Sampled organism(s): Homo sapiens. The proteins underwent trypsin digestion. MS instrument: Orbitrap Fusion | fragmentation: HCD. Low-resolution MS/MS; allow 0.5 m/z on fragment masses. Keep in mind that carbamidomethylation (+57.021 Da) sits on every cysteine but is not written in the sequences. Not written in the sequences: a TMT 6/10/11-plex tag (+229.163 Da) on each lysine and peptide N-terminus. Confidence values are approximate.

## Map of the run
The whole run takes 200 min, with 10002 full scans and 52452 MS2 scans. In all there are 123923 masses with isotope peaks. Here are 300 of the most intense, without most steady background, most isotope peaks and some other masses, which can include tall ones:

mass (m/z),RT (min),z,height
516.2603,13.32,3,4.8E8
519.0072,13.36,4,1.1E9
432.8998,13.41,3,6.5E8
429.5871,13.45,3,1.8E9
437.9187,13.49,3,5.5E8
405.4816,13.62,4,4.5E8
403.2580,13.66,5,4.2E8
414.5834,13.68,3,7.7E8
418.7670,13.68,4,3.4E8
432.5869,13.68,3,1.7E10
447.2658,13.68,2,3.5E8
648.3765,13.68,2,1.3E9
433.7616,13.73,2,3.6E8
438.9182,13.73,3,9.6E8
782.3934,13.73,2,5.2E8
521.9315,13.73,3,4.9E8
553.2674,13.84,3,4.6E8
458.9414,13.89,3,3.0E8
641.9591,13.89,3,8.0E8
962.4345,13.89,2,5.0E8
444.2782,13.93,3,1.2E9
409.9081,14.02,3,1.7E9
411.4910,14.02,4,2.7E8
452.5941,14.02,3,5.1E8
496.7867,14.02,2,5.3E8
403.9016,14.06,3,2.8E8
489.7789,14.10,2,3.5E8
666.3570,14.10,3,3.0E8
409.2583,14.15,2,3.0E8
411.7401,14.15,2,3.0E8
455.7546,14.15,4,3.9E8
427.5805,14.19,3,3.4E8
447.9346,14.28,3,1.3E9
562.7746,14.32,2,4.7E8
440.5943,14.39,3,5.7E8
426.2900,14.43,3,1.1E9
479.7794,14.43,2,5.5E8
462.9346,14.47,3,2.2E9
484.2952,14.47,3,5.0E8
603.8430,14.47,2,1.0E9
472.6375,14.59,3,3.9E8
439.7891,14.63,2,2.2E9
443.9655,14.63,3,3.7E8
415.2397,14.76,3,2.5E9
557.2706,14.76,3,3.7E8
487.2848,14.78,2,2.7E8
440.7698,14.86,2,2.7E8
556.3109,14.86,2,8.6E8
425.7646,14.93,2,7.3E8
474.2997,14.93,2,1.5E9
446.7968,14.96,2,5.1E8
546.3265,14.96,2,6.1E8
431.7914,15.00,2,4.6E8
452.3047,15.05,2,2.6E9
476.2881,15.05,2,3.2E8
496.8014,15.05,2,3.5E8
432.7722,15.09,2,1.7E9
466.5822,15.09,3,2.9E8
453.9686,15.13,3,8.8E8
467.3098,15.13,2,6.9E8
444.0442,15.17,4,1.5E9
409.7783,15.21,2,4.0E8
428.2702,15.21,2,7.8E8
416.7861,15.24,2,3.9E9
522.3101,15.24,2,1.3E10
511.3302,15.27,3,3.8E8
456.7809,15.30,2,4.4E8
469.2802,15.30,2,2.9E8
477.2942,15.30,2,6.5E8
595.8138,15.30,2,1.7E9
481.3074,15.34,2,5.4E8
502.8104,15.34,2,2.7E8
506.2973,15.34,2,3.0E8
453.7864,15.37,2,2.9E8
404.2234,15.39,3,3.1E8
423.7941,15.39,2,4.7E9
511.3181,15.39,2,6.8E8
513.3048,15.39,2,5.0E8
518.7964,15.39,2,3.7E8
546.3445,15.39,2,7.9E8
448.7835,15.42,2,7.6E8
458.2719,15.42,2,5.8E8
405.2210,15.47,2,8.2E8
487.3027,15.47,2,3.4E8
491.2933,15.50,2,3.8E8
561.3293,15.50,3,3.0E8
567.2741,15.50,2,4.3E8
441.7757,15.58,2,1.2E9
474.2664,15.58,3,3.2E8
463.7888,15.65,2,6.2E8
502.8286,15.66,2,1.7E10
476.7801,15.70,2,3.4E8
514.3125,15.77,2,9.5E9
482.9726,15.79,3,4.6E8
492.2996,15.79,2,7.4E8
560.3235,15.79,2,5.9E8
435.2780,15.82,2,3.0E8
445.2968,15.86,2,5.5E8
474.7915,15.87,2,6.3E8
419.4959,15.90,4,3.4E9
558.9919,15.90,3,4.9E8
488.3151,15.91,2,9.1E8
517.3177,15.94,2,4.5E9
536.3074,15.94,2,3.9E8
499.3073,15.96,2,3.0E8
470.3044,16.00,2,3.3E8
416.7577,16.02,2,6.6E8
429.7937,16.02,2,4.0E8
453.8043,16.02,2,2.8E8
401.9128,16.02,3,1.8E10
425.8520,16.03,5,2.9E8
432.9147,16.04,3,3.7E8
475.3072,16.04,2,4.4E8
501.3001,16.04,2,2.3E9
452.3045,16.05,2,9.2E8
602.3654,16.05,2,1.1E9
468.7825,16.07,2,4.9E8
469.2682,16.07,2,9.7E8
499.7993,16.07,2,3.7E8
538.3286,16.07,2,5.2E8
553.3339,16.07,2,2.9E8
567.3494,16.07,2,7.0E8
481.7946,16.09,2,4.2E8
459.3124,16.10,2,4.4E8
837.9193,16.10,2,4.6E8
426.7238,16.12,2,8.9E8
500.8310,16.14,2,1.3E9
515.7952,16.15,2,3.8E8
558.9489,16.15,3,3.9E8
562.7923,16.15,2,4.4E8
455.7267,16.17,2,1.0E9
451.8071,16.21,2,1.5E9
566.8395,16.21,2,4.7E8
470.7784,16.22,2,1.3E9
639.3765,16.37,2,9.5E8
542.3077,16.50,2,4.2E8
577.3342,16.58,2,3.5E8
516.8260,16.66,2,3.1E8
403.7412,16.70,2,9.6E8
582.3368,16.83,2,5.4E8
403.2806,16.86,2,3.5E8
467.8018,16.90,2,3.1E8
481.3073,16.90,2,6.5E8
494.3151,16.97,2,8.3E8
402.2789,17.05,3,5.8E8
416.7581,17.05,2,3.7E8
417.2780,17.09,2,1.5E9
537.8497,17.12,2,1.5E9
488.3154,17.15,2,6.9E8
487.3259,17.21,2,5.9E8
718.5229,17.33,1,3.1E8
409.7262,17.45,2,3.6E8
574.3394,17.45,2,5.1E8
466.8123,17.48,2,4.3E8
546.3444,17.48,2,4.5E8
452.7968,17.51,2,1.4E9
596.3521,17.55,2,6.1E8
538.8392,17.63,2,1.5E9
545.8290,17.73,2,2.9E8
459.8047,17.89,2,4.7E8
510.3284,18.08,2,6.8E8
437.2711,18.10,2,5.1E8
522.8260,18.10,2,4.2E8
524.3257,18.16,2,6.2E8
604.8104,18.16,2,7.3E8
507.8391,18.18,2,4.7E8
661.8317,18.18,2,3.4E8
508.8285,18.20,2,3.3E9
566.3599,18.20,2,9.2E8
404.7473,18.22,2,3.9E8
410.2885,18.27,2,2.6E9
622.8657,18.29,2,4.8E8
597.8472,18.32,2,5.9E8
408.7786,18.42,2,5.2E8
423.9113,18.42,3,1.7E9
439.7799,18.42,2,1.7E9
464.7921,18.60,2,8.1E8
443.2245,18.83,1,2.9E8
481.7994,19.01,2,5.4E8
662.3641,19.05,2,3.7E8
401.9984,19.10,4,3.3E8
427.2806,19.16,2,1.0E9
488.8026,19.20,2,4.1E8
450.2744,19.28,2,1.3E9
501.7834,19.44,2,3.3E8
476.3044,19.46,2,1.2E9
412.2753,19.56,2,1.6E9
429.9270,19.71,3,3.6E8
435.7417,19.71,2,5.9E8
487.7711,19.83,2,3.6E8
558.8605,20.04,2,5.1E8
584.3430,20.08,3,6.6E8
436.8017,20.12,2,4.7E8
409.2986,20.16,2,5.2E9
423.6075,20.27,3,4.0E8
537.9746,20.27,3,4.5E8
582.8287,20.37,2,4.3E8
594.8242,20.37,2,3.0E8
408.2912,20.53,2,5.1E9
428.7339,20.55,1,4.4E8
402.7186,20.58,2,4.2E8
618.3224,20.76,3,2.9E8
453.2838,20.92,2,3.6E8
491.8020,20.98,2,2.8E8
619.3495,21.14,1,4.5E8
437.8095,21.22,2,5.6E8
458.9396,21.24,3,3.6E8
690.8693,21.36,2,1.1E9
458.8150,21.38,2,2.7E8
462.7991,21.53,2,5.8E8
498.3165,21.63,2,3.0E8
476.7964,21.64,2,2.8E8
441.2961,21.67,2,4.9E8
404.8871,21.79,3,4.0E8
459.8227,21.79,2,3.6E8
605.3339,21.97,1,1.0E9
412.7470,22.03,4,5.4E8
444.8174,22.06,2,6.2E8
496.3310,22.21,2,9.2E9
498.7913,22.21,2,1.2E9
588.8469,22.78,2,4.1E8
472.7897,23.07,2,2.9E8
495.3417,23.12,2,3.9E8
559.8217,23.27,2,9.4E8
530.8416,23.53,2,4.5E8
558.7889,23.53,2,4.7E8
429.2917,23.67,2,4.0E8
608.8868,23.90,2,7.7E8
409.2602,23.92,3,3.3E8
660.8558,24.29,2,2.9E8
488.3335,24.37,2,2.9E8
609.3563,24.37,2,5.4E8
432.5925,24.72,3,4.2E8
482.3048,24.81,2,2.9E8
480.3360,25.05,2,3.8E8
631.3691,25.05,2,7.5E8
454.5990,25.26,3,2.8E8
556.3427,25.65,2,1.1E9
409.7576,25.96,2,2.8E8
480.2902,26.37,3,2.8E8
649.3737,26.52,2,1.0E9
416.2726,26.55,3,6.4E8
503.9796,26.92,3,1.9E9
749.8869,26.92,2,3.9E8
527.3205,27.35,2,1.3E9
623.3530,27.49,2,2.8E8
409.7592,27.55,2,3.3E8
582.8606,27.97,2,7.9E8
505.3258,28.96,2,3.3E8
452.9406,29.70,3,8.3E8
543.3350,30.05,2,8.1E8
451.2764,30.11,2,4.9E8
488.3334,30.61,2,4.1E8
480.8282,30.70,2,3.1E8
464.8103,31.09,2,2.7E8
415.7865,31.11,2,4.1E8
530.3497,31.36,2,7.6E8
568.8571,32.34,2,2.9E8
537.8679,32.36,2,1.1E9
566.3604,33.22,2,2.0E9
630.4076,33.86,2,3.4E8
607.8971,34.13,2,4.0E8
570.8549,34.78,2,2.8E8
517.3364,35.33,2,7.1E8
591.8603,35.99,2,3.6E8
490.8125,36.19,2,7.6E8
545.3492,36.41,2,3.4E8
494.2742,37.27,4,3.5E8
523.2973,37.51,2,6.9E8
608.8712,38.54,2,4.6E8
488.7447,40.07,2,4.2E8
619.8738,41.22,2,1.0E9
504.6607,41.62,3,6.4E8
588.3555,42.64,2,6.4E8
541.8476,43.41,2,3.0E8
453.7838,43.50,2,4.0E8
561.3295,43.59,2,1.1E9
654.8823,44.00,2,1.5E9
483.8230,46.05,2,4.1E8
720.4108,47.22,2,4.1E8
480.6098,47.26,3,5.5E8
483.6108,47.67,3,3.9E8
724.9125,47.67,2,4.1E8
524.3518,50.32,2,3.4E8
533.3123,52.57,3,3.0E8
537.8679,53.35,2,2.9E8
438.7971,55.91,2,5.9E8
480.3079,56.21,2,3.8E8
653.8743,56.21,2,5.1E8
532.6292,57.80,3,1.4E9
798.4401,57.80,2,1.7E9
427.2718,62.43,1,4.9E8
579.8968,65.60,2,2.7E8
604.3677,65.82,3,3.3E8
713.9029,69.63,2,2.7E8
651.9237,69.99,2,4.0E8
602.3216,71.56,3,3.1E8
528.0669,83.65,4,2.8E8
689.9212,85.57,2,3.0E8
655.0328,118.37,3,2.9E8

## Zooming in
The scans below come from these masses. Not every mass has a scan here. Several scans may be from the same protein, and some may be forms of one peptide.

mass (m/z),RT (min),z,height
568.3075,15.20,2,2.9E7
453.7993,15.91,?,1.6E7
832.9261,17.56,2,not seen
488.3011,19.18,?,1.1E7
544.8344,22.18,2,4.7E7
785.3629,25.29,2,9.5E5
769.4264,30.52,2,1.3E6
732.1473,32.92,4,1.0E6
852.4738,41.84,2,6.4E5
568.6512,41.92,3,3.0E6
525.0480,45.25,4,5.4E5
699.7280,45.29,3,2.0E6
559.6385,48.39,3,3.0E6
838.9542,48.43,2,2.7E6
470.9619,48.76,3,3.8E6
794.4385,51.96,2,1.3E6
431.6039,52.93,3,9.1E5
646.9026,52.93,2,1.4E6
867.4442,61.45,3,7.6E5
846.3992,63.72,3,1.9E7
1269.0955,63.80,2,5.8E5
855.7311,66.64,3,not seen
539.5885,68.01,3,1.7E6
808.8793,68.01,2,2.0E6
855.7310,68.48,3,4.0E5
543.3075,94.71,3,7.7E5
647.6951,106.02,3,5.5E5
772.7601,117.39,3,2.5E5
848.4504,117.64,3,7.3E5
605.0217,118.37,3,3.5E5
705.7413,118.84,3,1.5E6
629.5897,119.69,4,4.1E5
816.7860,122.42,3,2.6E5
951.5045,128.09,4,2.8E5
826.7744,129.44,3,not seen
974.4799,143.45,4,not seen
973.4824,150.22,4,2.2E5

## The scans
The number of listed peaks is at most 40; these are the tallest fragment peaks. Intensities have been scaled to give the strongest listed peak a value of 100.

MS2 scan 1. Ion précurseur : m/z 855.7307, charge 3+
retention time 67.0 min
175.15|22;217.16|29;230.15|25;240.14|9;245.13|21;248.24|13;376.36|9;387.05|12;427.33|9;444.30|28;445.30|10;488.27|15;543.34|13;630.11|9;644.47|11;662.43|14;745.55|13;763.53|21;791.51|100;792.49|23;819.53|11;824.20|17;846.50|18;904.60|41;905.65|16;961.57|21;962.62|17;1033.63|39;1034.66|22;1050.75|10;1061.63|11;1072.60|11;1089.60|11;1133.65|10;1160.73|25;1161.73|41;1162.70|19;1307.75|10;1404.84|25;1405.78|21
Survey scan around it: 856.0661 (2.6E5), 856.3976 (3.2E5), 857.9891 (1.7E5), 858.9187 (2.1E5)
Possible peptides: {"EESSELEQPFAQDTS[Formyl]SVGPDR": "60%", "EESSELEQPFAQDTSS[Formyl]VGPDR": "25%"}
Positional isomers that this scan does not fully resolve.
From: Scaffold attachment factor B1 (SAFB, Q15424) (or a close relative)
Assignments, assuming the first: y1 = 175.15; y4 = 444.30; y5 = 543.34; y7 = 745.55; y8 = 846.50; y9 = 961.57; y10 = 1089.60; y11 = 1160.73; y12 = 1307.75; y13 = 1404.84; b2 = 488.27; b4 = 662.43; b5 = 791.51; b6 = 904.60; b7 = 1033.63; b8 = 1161.73; b9++ = 630.11; b17++ = 1061.63; y4-NH3 = 427.33; y10-NH3 = 1072.60; b4-H2O = 644.47; a5 = 763.53; a8 = 1133.65; y4 isotope = 445.30; b5 isotope = 792.49; b6 isotope = 905.65; y9 isotope = 962.62; b7 isotope = 1034.66; b8 isotope = 1162.70

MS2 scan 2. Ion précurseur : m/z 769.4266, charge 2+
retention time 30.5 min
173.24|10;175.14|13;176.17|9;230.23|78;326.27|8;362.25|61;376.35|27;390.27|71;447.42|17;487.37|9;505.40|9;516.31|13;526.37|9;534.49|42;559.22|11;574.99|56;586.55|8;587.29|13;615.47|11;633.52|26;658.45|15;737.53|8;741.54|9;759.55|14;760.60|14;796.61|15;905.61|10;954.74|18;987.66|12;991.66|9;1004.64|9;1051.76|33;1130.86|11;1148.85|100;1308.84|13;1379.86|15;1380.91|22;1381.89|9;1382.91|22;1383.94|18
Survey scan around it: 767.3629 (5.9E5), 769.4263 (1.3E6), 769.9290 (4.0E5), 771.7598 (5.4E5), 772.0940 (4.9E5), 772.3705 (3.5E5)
Possible peptides: {"CPPGTYVSAK": "99%"}
From: Tumor necrosis factor receptor superfamily member 3 (LTBR, P36941)
Assignments: y1 = 376.35; y2 = 447.42; y3 = 534.49; y4 = 633.52; y5 = 796.61; y7 = 954.74; y8 = 1051.76; y8++ = 526.37; y9 = 1148.85; y9++ = 574.99; b1 = 390.27; b2 = 487.37; b6 = 905.61; b7 = 1004.64; y4-H2O = 615.47; a1 = 362.25; precursor-H2O++ = 760.60

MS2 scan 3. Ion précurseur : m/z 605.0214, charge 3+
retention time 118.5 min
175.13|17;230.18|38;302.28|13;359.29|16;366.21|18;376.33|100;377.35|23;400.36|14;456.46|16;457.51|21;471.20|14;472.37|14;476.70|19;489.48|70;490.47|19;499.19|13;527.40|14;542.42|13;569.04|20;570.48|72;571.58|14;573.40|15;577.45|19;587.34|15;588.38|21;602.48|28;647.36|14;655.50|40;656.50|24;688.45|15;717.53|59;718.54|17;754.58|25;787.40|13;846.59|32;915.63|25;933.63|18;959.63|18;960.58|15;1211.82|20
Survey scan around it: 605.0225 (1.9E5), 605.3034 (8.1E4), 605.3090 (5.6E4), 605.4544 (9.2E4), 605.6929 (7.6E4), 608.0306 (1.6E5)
Possible peptides: {"AVGLFESYDLLK": "99%"}
From: Proton-coupled zinc antiporter SLC30A5 (SLC30A5, Q8TAD4)
Assignments: y1 = 376.33; y2 = 489.48; y3 = 602.48; b2 = 400.36; b3 = 457.51; b4 = 570.48; b6 = 846.59; b7 = 933.63; b9 = 1211.82; b7-H2O = 915.63; y4 or b5 = 717.53; y1 isotope = 377.35; y2 isotope = 490.47; b4 isotope = 571.58

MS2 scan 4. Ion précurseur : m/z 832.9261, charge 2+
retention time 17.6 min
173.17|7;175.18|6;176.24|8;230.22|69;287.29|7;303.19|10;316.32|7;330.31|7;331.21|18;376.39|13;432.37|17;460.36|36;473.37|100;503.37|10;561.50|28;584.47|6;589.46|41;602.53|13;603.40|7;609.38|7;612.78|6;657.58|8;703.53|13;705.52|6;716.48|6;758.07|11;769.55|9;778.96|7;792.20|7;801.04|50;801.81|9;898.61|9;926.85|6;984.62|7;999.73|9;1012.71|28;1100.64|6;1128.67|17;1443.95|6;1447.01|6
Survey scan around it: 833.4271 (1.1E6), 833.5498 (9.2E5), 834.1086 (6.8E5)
Possible peptides: {"TEEPM[Oxidation]ETEPK": "99%"}
From: Chromodomain-helicase-DNA-binding protein 4 (CHD4, Q14839)
Assignments: y1 = 376.39; y2 = 473.37; y3 = 602.53; y4 = 703.53; b1 = 331.21; b2 = 460.36; b3 = 589.46; y3-H2O = 584.47; a1 = 303.19; a2 = 432.37; a3 = 561.50

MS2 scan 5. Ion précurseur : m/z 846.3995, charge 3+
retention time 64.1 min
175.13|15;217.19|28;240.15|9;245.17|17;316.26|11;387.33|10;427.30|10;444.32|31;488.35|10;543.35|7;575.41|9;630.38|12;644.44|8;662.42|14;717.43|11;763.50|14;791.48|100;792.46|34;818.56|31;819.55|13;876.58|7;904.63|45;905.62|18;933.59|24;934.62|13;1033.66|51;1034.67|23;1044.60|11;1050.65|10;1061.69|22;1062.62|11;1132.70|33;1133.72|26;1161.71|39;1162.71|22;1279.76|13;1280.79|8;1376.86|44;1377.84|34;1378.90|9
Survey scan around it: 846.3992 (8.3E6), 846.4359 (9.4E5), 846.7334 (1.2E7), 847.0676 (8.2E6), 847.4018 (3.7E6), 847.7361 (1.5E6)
Possible peptides: {"EESSELEQPFAQDTSSVGPDR": "99%"}
From: Scaffold attachment factor B1 (SAFB, Q15424) (or a close relative)
Assignments: y1 = 175.13; y3 = 387.33; y4 = 444.32; y5 = 543.35; y6 = 630.38; y7 = 717.43; y8 = 818.56; y9 = 933.59; y10 = 1061.69; y11 = 1132.70; y12 = 1279.76; y13 = 1376.86; b2 = 488.35; b3 = 575.41; b4 = 662.42; b5 = 791.48; b6 = 904.63; b7 = 1033.66; b8 = 1161.71; y4-NH3 = 427.30; y10-NH3 = 1044.60; b4-H2O = 644.44; a5 = 763.50; a6 = 876.58; b5 isotope = 792.46; y8 isotope = 819.55; b6 isotope = 905.62; y9 isotope = 934.62; b7 isotope = 1034.67; y10 isotope = 1062.62; b8 isotope = 1162.71; y12 isotope = 1280.79; y13 isotope = 1377.84

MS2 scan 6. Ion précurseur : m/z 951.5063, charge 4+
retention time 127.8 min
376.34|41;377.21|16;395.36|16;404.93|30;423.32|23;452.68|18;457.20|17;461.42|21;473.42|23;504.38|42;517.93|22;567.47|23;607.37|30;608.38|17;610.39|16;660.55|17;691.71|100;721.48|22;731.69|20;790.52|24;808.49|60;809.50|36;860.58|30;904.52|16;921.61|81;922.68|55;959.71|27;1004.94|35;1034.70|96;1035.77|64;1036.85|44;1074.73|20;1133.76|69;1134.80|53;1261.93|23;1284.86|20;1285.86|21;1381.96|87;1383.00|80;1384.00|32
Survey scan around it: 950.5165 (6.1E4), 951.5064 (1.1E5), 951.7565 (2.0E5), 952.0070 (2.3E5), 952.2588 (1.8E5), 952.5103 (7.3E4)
Possible peptides: {"DYVNSLLVQGGVGSLPGTSNSM[Oxidation]PPLDVENIQK": "98%"}
From: Lamina-associated polypeptide 2, isoform alpha (TMPO, P42166)
Assignments: y1 = 376.34; y2 = 504.38; y4 = 731.69; y5 = 860.58; y6 = 959.71; y7 = 1074.73; y9 = 1284.86; y10 = 1381.96; y10++ = 691.71; b3 = 607.37; b4 = 721.48; b5 = 808.49; b5++ = 404.93; b6 = 921.61; b6++ = 461.42; b7 = 1034.70; b7++ = 517.93; b8 = 1133.76; b8++ = 567.47; b9 = 1261.93; b5-H2O = 790.52; b6-NH3 = 904.52; b5 isotope = 809.50; b6 isotope = 922.68; b7 isotope = 1035.77; b8 isotope = 1134.80; y10 isotope = 1383.00

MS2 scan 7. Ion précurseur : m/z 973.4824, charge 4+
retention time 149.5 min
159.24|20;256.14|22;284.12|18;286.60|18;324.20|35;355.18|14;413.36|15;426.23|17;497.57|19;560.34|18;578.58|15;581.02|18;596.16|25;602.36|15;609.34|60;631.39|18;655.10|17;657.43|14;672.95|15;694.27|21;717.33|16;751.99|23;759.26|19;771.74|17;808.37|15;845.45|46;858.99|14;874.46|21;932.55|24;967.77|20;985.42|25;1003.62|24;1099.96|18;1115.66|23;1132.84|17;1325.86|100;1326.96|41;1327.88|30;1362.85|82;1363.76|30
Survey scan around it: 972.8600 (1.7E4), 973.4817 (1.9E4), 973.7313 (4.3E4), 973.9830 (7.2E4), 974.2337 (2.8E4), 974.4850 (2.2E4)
Possible peptides: {"DEQDGASAETEPWAAAVPPEWVPIIQQDIQSQR": "90%"}
From: Large proline-rich protein BAG6 (BAG6, P46379)
Assignments: y5 = 631.39; y7 = 874.46; y9 = 1115.66; y11 = 1325.86; y16++ = 967.77; b3 = 602.36; b4 = 717.33; b6 = 845.45; b7 = 932.55; b8 = 1003.62; b11 = 1362.85; b14++ = 858.99; immonium W = 159.24; y11 isotope = 1326.96; b11 isotope = 1363.76

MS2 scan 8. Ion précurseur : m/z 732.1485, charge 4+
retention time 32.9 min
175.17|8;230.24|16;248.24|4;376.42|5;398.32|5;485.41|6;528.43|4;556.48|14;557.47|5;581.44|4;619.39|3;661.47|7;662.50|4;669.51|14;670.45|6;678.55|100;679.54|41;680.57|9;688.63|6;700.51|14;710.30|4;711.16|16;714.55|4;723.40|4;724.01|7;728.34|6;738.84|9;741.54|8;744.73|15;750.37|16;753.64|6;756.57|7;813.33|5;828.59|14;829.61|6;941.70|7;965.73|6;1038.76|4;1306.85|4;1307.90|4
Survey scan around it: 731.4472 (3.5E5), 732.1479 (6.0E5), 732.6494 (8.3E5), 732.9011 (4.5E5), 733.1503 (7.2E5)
Possible peptides: {"PASAISGQNNNHSGNKPDPPPVLR": "99%"}
From: Ensconsin (MAP7, Q14244)
Assignments: y1 = 175.17; y5 = 581.44; y6 = 678.55; y12++ = 753.64; b2 = 398.32; b3 = 485.41; b4 = 556.48; b5 = 669.51; b6 = 756.57; b8 = 941.70; b12++ = 711.16; b18+++ = 750.37; y6-NH3 = 661.47; b4 isotope = 557.47; y6-NH3 isotope = 662.50; b5 isotope = 670.45; y6 isotope = 679.54

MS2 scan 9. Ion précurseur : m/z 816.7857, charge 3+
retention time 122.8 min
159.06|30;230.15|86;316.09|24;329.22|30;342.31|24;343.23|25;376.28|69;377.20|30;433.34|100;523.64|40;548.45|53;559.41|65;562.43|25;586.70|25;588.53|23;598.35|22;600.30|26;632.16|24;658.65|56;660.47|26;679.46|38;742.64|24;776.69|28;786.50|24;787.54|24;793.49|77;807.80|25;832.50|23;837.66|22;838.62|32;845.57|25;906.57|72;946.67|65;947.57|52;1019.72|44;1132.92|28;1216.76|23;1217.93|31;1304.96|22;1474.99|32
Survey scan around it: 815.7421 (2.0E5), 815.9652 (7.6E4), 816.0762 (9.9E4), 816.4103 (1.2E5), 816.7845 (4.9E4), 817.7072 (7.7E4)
Possible peptides: {"MVVTGDNVGNVILLNMDGK isolated at M+1": "98%"}
From: DNA damage-binding protein 2 (DDB2, Q92466)
Assignments: y1 = 376.28; y2 = 433.34; y3 = 548.45; y4 = 679.46; y5 = 793.49; y6 = 906.57; y7 = 1019.72; y8 = 1132.92; b3 = 559.41; b4 = 660.47; b6 = 832.50; b7 = 946.67; b10 = 1216.76; b11++ = 658.65; y12-H2O++ = 742.64

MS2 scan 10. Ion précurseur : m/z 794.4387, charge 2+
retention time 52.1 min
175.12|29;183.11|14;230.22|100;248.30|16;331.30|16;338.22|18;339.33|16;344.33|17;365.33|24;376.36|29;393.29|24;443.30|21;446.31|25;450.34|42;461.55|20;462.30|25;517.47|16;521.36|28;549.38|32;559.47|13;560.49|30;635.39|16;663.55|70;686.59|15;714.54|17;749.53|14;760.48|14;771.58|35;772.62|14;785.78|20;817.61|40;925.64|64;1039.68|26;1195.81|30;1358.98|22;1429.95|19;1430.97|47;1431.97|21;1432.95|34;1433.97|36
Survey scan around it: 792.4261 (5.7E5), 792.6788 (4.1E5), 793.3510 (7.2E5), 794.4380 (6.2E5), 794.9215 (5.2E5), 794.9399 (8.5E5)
Possible peptides: {"YGVNPGPIVGTT[Formyl]R": "45%", "YGVNPGPIVGT[Formyl]TR": "45%"}
Positional isomers that this scan does not fully resolve.
From: Lamina-associated polypeptide 2, isoform alpha (TMPO, P42166)
Assignments, assuming the first: y1 = 175.12; y4 = 462.30; y7 = 771.58; y9 = 925.64; y10 = 1039.68; y12 = 1195.81; b1 = 393.29; b2 = 450.34; b3 = 549.38; b4 = 663.55; b5 = 760.48; b6 = 817.61; a1 = 365.33; a3 = 521.36; a4 = 635.39; precursor-H2O++ = 785.78; y7 isotope = 772.62

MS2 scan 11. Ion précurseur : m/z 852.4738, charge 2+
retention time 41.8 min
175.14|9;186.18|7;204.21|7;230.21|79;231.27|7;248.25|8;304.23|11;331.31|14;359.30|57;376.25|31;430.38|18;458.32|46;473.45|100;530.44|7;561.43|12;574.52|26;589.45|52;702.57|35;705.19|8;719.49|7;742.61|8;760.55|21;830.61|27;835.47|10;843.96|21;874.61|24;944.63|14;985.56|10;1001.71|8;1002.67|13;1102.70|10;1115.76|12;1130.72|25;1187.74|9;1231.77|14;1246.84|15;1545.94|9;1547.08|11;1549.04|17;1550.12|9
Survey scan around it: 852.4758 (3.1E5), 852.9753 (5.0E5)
Possible peptides: {"EVMLQNGETPK": "99%"}
From: Chromodomain-helicase-DNA-binding protein 4 (CHD4, Q14839)
Assignments: y1 = 376.25; y2 = 473.45; y3 = 574.52; y5 = 760.55; y6 = 874.61; y7 = 1002.67; y8 = 1115.76; y9 = 1246.84; b1 = 359.30; b2 = 458.32; b3 = 589.45; b4 = 702.57; b5 = 830.61; b6 = 944.63; b7 = 1001.71; b8 = 1130.72; b9 = 1231.77; y5-H2O = 742.61; y7-NH3 = 985.56; a1 = 331.31; a2 = 430.38; a3 = 561.43; a8 = 1102.70

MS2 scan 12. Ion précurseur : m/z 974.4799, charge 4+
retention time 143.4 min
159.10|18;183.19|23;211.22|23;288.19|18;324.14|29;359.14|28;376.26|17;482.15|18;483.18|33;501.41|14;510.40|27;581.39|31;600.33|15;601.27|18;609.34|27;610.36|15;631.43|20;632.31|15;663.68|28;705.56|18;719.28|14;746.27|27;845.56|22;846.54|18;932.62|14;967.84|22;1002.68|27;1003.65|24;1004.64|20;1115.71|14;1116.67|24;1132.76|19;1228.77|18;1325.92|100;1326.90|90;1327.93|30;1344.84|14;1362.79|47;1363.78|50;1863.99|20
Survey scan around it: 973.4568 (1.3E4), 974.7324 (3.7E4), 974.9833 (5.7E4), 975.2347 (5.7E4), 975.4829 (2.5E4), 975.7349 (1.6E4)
Possible peptides: {"DEQDGASAETEPW[Trp->Kynurenin]AAAVPPEWVPIIQQDIQSQR": "25%", "DEQDGASAETEPWAAAVPPEW[Trp->Kynurenin]VPIIQQDIQSQR": "10%"}
Positional isomers that this scan does not fully resolve.
From: Large proline-rich protein BAG6 (BAG6, P46379), if the peptide is right
Assignments, assuming the first: y5 = 631.43; y8 = 1002.68; y9 = 1115.71; y10 = 1228.77; y11 = 1325.92; y11++ = 663.68; y16++ = 967.84; b6 = 845.56; b7 = 932.62; b9 = 1132.76; b11 = 1362.79; y4-NH3 = 501.41; b11-H2O = 1344.84; y11 isotope = 1326.90; b11 isotope = 1363.78

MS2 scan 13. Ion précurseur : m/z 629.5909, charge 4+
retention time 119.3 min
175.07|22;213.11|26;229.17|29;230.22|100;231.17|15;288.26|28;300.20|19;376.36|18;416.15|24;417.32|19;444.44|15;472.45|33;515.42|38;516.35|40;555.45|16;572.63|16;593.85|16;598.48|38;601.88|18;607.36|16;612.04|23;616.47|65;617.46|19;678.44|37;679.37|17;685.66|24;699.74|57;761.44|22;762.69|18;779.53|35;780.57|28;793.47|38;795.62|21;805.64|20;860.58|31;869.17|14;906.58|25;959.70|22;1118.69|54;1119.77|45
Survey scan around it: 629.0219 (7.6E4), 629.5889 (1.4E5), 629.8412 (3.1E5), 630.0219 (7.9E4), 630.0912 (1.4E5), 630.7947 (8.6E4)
Possible peptides: {"WVTYFNKPDIDAW[Trp->Kynurenin]ELR": "90%"}
From: Cytochrome c oxidase subunit 5A, mitochondrial (COX5A, P20674)
Assignments: y1 = 175.07; y2 = 288.26; y3 = 417.32; y4 = 607.36; y5 = 678.44; y6 = 793.47; y7 = 906.58; y9 = 1118.69; y11++ = 795.62; y12++ = 869.17; b2 = 515.42; b3 = 616.47; b4 = 779.53; b7++ = 699.74; b9++ = 805.64; b3-H2O = 598.48; b4-H2O = 761.44; b3 isotope = 617.46; y5 isotope = 679.37; y9 isotope = 1119.77

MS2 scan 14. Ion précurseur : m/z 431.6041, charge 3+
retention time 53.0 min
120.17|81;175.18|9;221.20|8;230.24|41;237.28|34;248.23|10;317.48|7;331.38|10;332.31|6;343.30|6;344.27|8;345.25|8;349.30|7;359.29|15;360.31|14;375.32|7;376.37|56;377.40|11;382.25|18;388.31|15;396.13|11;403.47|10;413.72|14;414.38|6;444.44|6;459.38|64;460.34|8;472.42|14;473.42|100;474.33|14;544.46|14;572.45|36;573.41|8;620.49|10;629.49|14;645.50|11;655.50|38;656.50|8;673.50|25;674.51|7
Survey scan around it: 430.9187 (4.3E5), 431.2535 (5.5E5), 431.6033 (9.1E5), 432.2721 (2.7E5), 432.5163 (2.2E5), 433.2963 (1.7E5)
Possible peptides: {"GTAITFPK": "99%"}
From: tRNA (adenine(58)-N(1))-methyltransferase, mitochondrial (TRMT61B, Q9BVS5)
Assignments: y1 = 376.37; y2 = 473.42; y2++ = 237.28; y3 = 620.49; b2 = 388.31; b3++ = 230.24; b4 = 572.45; b5 = 673.50; y1-NH3 = 359.29; y6-H2O++ = 444.44; b5-H2O = 655.50; b3 or b7++ = 459.38; immonium F = 120.17; y1 isotope = 377.40; y2 isotope = 474.33; b4 isotope = 573.41; b5-H2O isotope = 656.50; b5 isotope = 674.51

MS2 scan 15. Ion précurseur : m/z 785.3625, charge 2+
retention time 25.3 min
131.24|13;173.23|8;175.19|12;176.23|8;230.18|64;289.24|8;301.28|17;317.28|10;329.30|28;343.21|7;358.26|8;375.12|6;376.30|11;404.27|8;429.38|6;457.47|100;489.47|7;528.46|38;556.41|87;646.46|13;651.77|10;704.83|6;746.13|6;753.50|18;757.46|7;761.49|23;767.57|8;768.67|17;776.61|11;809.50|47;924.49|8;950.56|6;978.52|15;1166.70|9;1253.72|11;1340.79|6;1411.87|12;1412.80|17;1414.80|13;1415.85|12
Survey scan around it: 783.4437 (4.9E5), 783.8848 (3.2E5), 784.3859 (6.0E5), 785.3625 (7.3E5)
Possible peptides: {"SSLEDGCLSCGR": "99%"}
From: DNA (cytosine-5)-methyltransferase 3B (DNMT3B, Q9UBC3)
Assignments: y1 = 175.19; y7 = 809.50; y8 = 924.49; y10 = 1166.70; y11 = 1253.72; b1 = 317.28; b2 = 404.27; b4 = 646.46; b5 = 761.49; b7 = 978.52; y3-NH3 = 375.12; a1 = 289.24; a2 = 376.30; a3 = 489.47; a7 = 950.56; precursor-H2O++ = 776.61

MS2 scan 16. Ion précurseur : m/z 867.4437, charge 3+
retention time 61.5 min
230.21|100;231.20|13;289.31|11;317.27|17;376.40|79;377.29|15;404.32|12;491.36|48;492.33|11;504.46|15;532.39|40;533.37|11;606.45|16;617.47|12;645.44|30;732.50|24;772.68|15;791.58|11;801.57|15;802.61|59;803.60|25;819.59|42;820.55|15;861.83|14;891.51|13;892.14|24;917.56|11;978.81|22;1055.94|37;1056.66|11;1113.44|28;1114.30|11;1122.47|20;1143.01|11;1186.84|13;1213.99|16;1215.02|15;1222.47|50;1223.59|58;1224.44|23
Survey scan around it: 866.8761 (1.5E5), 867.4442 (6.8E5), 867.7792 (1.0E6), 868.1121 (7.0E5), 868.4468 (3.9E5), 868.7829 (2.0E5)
Possible peptides: {"SSQLSSPGFCNTFRPVDDK": "99%"}
From: PHD and RING finger domain-containing protein 1 (PHRF1, Q9P1Y6)
Assignments: y1 = 376.40; y2 = 491.36; y3 = 606.45; y5 = 802.61; y15++ = 978.81; y18++ = 1143.01; b1 = 317.27; b2 = 404.32; b3 = 532.39; b4 = 645.44; b5 = 732.50; b6 = 819.59; b17++ = 1055.94; b18++ = 1113.44; b6-H2O = 801.57; a1 = 289.31; a3 = 504.46; a4 = 617.47; precursor-H2O+++ = 861.83; y1 isotope = 377.29; y2 isotope = 492.33; b3 isotope = 533.37; y5 isotope = 803.60; b6 isotope = 820.55

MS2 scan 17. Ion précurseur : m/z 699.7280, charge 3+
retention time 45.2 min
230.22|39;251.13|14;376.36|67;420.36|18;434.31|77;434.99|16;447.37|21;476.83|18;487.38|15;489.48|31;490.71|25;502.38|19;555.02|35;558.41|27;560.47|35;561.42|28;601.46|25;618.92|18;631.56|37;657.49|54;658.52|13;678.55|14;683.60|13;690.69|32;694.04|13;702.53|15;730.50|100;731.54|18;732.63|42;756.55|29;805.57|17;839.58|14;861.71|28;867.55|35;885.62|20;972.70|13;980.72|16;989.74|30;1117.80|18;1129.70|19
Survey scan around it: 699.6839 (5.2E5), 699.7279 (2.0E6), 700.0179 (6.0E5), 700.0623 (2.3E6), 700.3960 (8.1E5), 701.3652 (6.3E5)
Possible peptides: {"SGQVEHLQQETAALK": "99%"}
From: Golgin subfamily A member 3 (GOLGA3, Q08378)
Assignments: y1 = 376.36; y2 = 489.48; y3 = 560.47; y4 = 631.56; y5 = 732.63; y7 = 989.74; y8 = 1117.80; b3 = 502.38; b4 = 601.46; b5 = 730.50; b6 = 867.55; b6++ = 434.31; b7 = 980.72; b8++ = 555.02; b9++ = 618.92; b10++ = 683.60; y7-NH3 = 972.70; a5 = 702.53; a6 = 839.58; y6 or b14++ = 861.71; precursor-H2O+++ = 694.04; b5 isotope = 731.54

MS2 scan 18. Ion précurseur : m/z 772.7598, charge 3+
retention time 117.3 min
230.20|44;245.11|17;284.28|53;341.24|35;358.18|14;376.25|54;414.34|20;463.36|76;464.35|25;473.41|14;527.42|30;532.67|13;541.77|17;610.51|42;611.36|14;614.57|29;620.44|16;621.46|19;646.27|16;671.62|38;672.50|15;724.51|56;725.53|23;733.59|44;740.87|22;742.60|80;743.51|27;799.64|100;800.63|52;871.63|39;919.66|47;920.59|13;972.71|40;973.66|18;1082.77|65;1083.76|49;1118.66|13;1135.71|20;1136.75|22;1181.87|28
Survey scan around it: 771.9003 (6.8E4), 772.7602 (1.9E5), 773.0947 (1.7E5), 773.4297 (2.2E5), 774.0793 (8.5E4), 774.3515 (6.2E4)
Possible peptides: {"ALLSGAGPADVYTFNFSK": "99%"}
From: DNA repair protein XRCC4 (XRCC4, Q13426)
Assignments: y1 = 376.25; y2 = 463.36; y3 = 610.51; y4 = 724.51; y5 = 871.63; y6 = 972.71; y7 = 1135.71; b2 = 414.34; b3 = 527.42; b4 = 614.57; b5 = 671.62; b6 = 742.60; b7 = 799.64; b10 = 1082.77; b10++ = 541.77; b11 = 1181.87; y7-NH3 = 1118.66; y2 isotope = 464.35; y3 isotope = 611.36; b5 isotope = 672.50; y4 isotope = 725.53; b6 isotope = 743.51; b7 isotope = 800.63; y6 isotope = 973.66; b10 isotope = 1083.76

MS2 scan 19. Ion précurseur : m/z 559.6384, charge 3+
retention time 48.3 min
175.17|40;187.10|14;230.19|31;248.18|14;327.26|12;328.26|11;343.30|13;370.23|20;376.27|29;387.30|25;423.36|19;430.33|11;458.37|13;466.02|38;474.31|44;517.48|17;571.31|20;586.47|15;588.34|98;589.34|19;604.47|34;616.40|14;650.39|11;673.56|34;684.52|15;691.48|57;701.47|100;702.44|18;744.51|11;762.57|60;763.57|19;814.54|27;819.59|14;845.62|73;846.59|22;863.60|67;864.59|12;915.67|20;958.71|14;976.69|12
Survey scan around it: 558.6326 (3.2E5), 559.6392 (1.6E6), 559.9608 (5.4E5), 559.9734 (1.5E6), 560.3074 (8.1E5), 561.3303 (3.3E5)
Possible peptides: {"LSSSSATLLNSPDR": "99%"}
From: Ensconsin (MAP7, Q14244)
Assignments: y1 = 175.17; y3 = 387.30; y4 = 474.31; y5 = 588.34; y6 = 701.47; y7 = 814.54; y8 = 915.67; y8++ = 458.37; b1 = 343.30; b2 = 430.33; b3 = 517.48; b4 = 604.47; b5 = 691.48; b6 = 762.57; b7 = 863.60; b8 = 976.69; y3-NH3 = 370.23; y5-NH3 = 571.31; y6-NH3 = 684.52; b4-H2O = 586.47; b5-H2O = 673.56; b6-H2O = 744.51; b7-H2O++ = 423.36; y5 isotope = 589.34; y6 isotope = 702.44; b6 isotope = 763.57; b7 isotope = 864.59

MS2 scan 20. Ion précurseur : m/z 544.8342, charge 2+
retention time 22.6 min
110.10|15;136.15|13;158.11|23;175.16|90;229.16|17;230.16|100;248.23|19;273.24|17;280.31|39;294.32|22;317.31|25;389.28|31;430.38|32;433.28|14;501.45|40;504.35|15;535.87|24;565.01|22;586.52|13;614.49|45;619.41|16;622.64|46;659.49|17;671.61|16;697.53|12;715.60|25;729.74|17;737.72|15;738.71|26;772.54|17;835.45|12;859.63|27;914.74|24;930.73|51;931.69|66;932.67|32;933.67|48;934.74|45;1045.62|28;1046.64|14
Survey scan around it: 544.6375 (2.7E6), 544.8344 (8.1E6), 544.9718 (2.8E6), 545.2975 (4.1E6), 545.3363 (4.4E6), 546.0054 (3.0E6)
Possible peptides: {"SIALTQAR": "90%"}
Assignments: y1 = 175.16; y6 = 659.49; y7 = 772.54; b1 = 317.31; b2 = 430.38; b3 = 501.45; b4 = 614.49; b5 = 715.60; b7 = 914.74; y1-NH3 = 158.11; b5-H2O = 697.53; a4 = 586.52; y2-NH3 or y4-H2O++ = 229.16; precursor-H2O++ = 535.87

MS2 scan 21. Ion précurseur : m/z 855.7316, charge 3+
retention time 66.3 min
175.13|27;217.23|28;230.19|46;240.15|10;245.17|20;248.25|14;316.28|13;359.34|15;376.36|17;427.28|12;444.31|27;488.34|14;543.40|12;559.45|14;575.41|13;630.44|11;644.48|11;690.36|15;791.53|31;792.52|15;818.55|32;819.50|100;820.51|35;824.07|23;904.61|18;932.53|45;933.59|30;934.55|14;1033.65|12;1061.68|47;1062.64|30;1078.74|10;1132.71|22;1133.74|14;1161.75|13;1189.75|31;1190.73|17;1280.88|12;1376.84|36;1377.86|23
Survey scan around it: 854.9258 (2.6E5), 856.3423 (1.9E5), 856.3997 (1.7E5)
Compared with scan 5, this peptide measures about 28.00 Da heavier. The peaks in common include that scan's b3, y1, y4, y5, y6, y8, y11 and y13. Moved by the same mass: scan 5's b4 to 690.36, b5 to 819.50, b6 to 932.53, b8 to 1189.75.
Possible peptides: {"EESS[Formyl]ELEQPFAQDTSSVGPDR": "75%", "EES[Formyl]SELEQPFAQDTSSVGPDR": "10%"}
Positional isomers that this scan does not fully resolve.
From: Scaffold attachment factor B1 (SAFB, Q15424) (or a close relative)
Assignments, assuming the first: y1 = 175.13; y4 = 444.31; y5 = 543.40; y6 = 630.44; y8 = 818.55; y11 = 1132.71; y13 = 1376.84; b1 = 359.34; b2 = 488.34; b3 = 575.41; b4 = 690.36; b5 = 819.50; b6 = 932.53; b8 = 1189.75; y4-NH3 = 427.28; a5 = 791.53; a6 = 904.61; a7 = 1033.65; a8 = 1161.75; b5 isotope = 820.51; y11 isotope = 1133.74; b8 isotope = 1190.73; y13 isotope = 1377.86

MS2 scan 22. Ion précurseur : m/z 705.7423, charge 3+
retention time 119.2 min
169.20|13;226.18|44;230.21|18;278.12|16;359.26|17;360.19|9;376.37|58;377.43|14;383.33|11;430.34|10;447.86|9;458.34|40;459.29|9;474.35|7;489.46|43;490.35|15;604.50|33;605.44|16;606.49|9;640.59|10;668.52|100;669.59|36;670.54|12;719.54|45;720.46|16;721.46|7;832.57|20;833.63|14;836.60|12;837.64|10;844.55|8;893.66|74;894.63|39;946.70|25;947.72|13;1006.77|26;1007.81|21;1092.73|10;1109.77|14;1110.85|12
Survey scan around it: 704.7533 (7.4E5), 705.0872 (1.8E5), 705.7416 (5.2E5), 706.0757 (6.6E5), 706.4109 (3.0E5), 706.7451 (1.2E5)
Possible peptides: {"EVPLPAGIYNLDDLK": "99%"}
From: General transcription and DNA repair factor IIH helicase subunit XPD (ERCC2, P18074)
Assignments: y1 = 376.37; y2 = 489.46; y3 = 604.50; y4 = 719.54; y5 = 832.57; y6 = 946.70; y7 = 1109.77; y9++ = 640.59; b1 = 359.26; b2 = 458.34; b4 = 668.52; b5++ = 383.33; b6 = 836.60; b7 = 893.66; b8 = 1006.77; a2 = 430.34; y1 isotope = 377.43; b2 isotope = 459.29; y2 isotope = 490.35; y3 isotope = 605.44; b4 isotope = 669.59; y4 isotope = 720.46; b7 isotope = 894.63; y6 isotope = 947.72; b8 isotope = 1007.81; y7 isotope = 1110.85

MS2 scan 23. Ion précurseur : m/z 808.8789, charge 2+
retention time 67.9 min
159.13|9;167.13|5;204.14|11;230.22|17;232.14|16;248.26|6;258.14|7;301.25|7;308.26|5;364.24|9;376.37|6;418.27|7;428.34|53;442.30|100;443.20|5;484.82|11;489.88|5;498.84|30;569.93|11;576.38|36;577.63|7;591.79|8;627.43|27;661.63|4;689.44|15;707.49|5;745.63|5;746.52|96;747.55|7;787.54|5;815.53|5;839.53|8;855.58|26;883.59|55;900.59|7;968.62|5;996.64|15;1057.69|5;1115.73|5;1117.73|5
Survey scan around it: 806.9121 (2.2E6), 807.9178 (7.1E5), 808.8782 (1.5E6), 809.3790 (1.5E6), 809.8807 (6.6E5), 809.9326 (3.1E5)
Possible peptides: {"ACDLGHIWACAN": "99%"}
From: Cytochrome c oxidase assembly factor 7 (COA7, Q96BR5)
Assignments: y2 = 204.14; y3 = 364.24; b1 = 301.25; b3 = 576.38; b4 = 689.44; b5 = 746.52; b6 = 883.59; b6++ = 442.30; b7 = 996.64; b7++ = 498.84; b9++ = 627.43; b10++ = 707.49; y4-NH3 = 418.27; y10-H2O++ = 569.93; a6 = 855.58; a7 = 968.62; immonium W = 159.13; b5 isotope = 747.55

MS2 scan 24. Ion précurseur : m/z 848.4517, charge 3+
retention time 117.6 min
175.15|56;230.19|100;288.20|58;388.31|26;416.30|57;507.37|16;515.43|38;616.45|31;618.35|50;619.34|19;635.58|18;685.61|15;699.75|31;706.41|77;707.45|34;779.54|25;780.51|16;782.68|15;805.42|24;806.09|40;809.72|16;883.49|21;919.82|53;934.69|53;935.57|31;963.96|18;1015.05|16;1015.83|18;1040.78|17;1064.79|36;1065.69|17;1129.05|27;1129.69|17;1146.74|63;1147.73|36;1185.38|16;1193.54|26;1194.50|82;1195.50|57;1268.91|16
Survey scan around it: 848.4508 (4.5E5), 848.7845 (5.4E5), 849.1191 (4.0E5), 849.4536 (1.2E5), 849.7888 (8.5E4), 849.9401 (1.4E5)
Against scan 13, this peptide measures about 28.00 Da heavier. Recurring here: that scan's b2, b3, b4, b7++, b9++, y1 and y2. Shifted by that mass, divided by the ion's charge: scan 13's y4 to 635.58, y5 to 706.41, y7 to 934.69, y9 to 1146.74, y11++ to 809.72.
Possible peptides: {"WVTYFNKPDIDAW[Dioxidation]ELR": "85%"}
From: Cytochrome c oxidase subunit 5A, mitochondrial (COX5A, P20674)
Assignments: y1 = 175.15; y2 = 288.20; y4 = 635.58; y5 = 706.41; y7 = 934.69; y9 = 1146.74; y11++ = 809.72; y14++ = 1015.05; y15++ = 1064.79; b1 = 416.30; b2 = 515.43; b3 = 616.45; b4 = 779.54; b7++ = 699.75; b9++ = 805.42; b11++ = 919.82; b14++ = 1129.05; b15++ = 1185.38; y4-NH3 = 618.35; y9-NH3 = 1129.69; a1 = 388.31; y4-NH3 isotope = 619.34; y5 isotope = 707.45; b4 isotope = 780.51; y7 isotope = 935.57; y9 isotope = 1147.73

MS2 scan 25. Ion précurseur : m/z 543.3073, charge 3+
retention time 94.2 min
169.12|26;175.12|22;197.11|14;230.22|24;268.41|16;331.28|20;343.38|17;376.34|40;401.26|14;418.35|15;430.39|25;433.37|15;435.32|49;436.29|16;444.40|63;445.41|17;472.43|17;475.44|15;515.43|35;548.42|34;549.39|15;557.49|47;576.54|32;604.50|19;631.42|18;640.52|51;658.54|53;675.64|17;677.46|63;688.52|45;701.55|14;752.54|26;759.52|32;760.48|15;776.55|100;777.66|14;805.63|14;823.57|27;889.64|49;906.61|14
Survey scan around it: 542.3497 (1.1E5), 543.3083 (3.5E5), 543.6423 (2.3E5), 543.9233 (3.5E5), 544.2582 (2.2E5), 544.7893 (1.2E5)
Possible peptides: {"TLITFAGM[Oxidation]IPYR": "99%"}
From: Nuclear pore complex protein Nup93 (NUP93, Q8N1F7)
Assignments: y1 = 175.12; y3 = 435.32; y4 = 548.42; y6 = 752.54; y7 = 823.57; b1 = 331.28; b2 = 444.40; b3 = 557.49; b4 = 658.54; b5 = 805.63; y3-NH3 = 418.35; y5-H2O = 677.46; b4-H2O or y11-H2O++ = 640.52; y3 isotope = 436.29; b2 isotope = 445.41; y4 isotope = 549.39

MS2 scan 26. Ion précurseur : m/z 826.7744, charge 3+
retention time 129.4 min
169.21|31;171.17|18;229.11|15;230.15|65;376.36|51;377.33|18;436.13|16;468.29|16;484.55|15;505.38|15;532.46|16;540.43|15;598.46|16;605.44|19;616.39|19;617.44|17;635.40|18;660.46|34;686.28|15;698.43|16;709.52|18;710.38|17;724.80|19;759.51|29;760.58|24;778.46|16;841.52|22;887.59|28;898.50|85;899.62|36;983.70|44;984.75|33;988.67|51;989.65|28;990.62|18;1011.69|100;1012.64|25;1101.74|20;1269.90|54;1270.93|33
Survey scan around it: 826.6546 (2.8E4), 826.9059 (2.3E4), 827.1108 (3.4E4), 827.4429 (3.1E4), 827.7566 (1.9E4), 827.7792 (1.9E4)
Possible peptides: {"FYGEDGLPTPALTQVEAAITR": "99%"}
From: Neuferricin (CYB5D2, Q8WUJ1)
Assignments: y6 = 660.46; y7 = 759.51; y8 = 887.59; y9 = 988.67; y10 = 1101.74; y12 = 1269.90; y12++ = 635.40; y13++ = 686.28; b2 = 540.43; b5 = 841.52; b6 = 898.50; b7 = 1011.69; b9++ = 605.44; a4 = 698.43; b6 isotope = 899.62; y9 isotope = 989.65; b7 isotope = 1012.64; y12 isotope = 1270.93

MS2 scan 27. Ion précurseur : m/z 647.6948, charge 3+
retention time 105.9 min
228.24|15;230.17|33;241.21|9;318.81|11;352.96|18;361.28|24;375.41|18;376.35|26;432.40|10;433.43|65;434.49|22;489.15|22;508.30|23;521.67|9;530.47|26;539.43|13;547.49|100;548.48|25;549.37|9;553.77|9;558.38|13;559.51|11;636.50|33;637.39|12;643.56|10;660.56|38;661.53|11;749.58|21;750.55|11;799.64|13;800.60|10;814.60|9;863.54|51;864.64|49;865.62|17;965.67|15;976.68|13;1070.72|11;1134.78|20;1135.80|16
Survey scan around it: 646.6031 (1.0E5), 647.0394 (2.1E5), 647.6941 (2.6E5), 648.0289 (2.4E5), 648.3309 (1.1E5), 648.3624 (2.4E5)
Possible peptides: {"MM[Oxidation]QINLTGFLNGK": "75%", "M[Oxidation]MQINLTGFLNGK": "20%"}
Positional isomers that this scan does not fully resolve.
From: Serine/arginine repetitive matrix protein 1 (SRRM1, Q8IYB3)
Assignments, assuming the first: y1 = 376.35; y2 = 433.43; y3 = 547.49; y4 = 660.56; y7 = 965.67; b1 = 361.28; b2 = 508.30; b3 = 636.50; b3++ = 318.81; b4 = 749.58; b5 = 863.54; b6 = 976.68; b6++ = 489.15; b7++ = 539.43; b8 = 1134.78; y4-NH3 = 643.56; y3-NH3 or b7-H2O++ = 530.47; y2 isotope = 434.49; y3 isotope = 548.48; b3 isotope = 637.39; y4 isotope = 661.53; b4 isotope = 750.55; b8 isotope = 1135.80

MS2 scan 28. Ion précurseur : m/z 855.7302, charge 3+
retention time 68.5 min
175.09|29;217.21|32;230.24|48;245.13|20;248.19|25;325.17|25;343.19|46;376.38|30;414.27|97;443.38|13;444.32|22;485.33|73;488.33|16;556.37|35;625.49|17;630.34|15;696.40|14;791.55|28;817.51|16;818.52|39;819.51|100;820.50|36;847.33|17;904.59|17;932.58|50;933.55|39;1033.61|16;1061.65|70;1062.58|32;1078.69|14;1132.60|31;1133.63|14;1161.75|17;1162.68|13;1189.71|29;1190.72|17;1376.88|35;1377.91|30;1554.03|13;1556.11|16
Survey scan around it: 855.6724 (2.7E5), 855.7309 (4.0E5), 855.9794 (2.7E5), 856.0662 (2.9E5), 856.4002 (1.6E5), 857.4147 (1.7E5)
Possible peptides: {"EESS[Formyl]ELEQPFAQDTSSVGPDR": "45%", "EES[Formyl]SELEQPFAQDTSSVGPDR": "40%"}
Positional isomers that this scan does not fully resolve.
From: Scaffold attachment factor B1 (SAFB, Q15424) (or a close relative)
Assignments, assuming the first: y1 = 175.09; y4 = 444.32; y6 = 630.34; y8 = 818.52; y9 = 933.55; y11 = 1132.60; y13 = 1376.88; b2 = 488.33; b5 = 819.51; b6 = 932.58; b8 = 1189.71; a5 = 791.55; a6 = 904.59; a7 = 1033.61; a8 = 1161.75; y10 or b7 = 1061.65; b5 isotope = 820.50; y11 isotope = 1133.63; b8 isotope = 1190.72; y13 isotope = 1377.91

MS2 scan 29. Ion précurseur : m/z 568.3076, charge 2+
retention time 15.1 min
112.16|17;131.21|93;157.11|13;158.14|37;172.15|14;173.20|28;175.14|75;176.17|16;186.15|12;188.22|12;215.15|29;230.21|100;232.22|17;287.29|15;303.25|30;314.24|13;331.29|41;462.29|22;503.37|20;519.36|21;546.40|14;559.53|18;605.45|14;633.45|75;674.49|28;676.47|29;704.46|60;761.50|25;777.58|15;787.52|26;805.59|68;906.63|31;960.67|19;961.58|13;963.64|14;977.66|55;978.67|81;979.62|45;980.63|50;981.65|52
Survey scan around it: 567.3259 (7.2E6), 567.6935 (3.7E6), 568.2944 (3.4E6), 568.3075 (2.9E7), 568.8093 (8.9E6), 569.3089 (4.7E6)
Possible peptides: {"TMGNATVGR": "99%"}
From: Lamina-associated polypeptide 2, isoform alpha (TMPO, P42166)
Assignments: y1 = 175.14; y2 = 232.22; y5 = 503.37; y7 = 674.49; y8 = 805.59; b2 = 462.29; b3 = 519.36; b4 = 633.45; b5 = 704.46; b8 = 961.58; y1-H2O = 157.11; y1-NH3 = 158.14; y2-NH3 = 215.15; y3-NH3 = 314.24; b6-H2O = 787.52; a1 = 303.25; a4 = 605.45; a5 = 676.47; y3 or b1 = 331.29; precursor-H2O++ = 559.53

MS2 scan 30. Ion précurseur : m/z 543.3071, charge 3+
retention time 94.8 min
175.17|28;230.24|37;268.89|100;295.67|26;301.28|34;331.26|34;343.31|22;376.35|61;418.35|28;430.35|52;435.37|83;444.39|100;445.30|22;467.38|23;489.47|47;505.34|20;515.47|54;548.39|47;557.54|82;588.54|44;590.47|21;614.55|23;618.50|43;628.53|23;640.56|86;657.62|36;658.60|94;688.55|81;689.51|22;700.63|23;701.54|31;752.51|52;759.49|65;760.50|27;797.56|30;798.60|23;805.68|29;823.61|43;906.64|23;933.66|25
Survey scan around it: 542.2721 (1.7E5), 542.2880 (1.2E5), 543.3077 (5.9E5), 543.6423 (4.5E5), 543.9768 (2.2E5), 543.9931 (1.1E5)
The same precursor as scan 25. Shared peaks include that scan's b3, b4, b5, y1, y3, y4, y6 and y7.
Possible peptides: {"TLITFAGM[Oxidation]IPYR": "99%"}
From: Nuclear pore complex protein Nup93 (NUP93, Q8N1F7)
Assignments: y1 = 175.17; y3 = 435.37; y4 = 548.39; y6 = 752.51; y7 = 823.61; b1 = 331.26; b2 = 444.39; b3 = 557.54; b4 = 658.60; b5 = 805.68; b7 = 933.66; b7++ = 467.38; y3-NH3 = 418.35; b9-H2O++ = 588.54; b4-H2O or y11-H2O++ = 640.56; b2 isotope = 445.30

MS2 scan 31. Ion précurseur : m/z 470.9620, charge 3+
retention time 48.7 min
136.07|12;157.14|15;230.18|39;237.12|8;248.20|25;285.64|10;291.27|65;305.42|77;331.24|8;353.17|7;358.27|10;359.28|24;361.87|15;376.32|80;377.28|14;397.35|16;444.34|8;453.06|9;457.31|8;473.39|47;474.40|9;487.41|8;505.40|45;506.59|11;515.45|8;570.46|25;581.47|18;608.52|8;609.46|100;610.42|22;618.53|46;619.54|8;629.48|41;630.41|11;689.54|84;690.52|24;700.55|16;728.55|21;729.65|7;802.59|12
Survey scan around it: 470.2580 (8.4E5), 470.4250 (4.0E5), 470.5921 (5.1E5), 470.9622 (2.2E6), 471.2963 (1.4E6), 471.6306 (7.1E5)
Possible peptides: {"ELHIALEK": "99%"}
From: Proton-coupled zinc antiporter SLC30A5 (SLC30A5, Q8TAD4)
Assignments: y1 = 376.32; y2 = 505.40; y3 = 618.53; y4 = 689.54; y5 = 802.59; b1 = 359.28; b3 = 609.46; b3++ = 305.42; b4++ = 361.87; b5++ = 397.35; y1-H2O = 358.27; y2-H2O = 487.41; a1 = 331.24; a2 = 444.34; a3 = 581.47; y1 isotope = 377.28; y2 isotope = 506.59; b3 isotope = 610.42; y3 isotope = 619.54; y4 isotope = 690.52

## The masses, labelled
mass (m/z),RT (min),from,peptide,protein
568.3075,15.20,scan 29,TMGNATVGR,TMPO
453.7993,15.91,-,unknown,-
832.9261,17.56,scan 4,TEEPM[Oxidation]ETEPK,CHD4
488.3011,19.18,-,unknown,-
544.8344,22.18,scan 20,SIALTQAR,-
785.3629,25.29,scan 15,SSLEDGCLSCGR,DNMT3B
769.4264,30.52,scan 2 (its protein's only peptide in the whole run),CPPGTYVSAK,LTBR (rests on one peptide)
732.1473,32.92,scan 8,PASAISGQNNNHSGNKPDPPPVLR,MAP7
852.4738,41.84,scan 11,EVMLQNGETPK,CHD4
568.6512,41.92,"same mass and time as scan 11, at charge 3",EVMLQNGETPK,CHD4
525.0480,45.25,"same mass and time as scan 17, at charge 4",SGQVEHLQQETAALK,GOLGA3
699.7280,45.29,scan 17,SGQVEHLQQETAALK,GOLGA3
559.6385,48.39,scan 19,LSSSSATLLNSPDR,MAP7
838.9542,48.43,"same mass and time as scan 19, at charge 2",LSSSSATLLNSPDR,MAP7
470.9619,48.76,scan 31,ELHIALEK,SLC30A5
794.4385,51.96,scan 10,YGVNPGPIVGTT[Formyl]R (site uncertain),TMPO
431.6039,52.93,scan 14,GTAITFPK,TRMT61B
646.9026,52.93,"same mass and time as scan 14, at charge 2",GTAITFPK,TRMT61B
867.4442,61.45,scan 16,SSQLSSPGFCNTFRPVDDK,PHRF1
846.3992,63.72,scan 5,EESSELEQPFAQDTSSVGPDR,SAFB (or a close relative)
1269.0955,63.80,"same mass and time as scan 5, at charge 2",EESSELEQPFAQDTSSVGPDR,SAFB (or a close relative)
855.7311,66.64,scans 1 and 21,EESS[Formyl]ELEQPFAQDTSSVGPDR (site uncertain),SAFB (or a close relative)
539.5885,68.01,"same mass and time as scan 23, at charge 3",ACDLGHIWACAN,COA7
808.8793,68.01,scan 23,ACDLGHIWACAN,COA7
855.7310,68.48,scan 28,EESS[Formyl]ELEQPFAQDTSSVGPDR (site uncertain),SAFB (or a close relative)
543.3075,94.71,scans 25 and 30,TLITFAGM[Oxidation]IPYR,NUP93
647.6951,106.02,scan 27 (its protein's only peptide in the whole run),MM[Oxidation]QINLTGFLNGK (site uncertain),SRRM1 (rests on one peptide)
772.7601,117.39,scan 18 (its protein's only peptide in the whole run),ALLSGAGPADVYTFNFSK,XRCC4 (rests on one peptide)
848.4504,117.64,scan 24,WVTYFNKPDIDAW[Dioxidation]ELR,COX5A
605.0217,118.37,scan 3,AVGLFESYDLLK,SLC30A5
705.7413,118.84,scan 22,EVPLPAGIYNLDDLK,ERCC2
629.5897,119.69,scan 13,WVTYFNKPDIDAW[Trp->Kynurenin]ELR,COX5A
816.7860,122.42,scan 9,MVVTGDNVGNVILLNMDGK isolated at M+1,DDB2
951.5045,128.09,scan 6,DYVNSLLVQGGVGSLPGTSNSM[Oxidation]PPLDVENIQK,TMPO
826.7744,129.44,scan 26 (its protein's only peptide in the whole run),FYGEDGLPTPALTQVEAAITR,CYB5D2 (rests on one peptide)
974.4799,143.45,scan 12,DEQDGASAETEPW[Trp->Kynurenin]AAAVPPEWVPIIQQDIQSQR (only a guess),"BAG6, if the peptide is right"
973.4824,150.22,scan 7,DEQDGASAETEPWAAAVPPEWVPIIQQDIQSQR,BAG6

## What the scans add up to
- Scans 3 and 31: 2 peptides of Proton-coupled zinc antiporter SLC30A5 (SLC30A5, Q8TAD4). These scans cover residues 44-55 and 659-666 of its 765 residues.
- Scans 4 and 11: 2 peptides of Chromodomain-helicase-DNA-binding protein 4 (CHD4, Q14839). These scans cover residues 1627-1636 and 1671-1681 of its 1912 residues.
- Scans 6, 10 and 29: 3 peptides of Lamina-associated polypeptide 2, isoform alpha (TMPO, P42166). These scans cover residues 127-139, 379-410 and 642-650 of its 694 residues.
- Scans 8 and 19: 2 peptides of Ensconsin (MAP7, Q14244). These scans cover residues 39-62 and 199-212 of its 749 residues.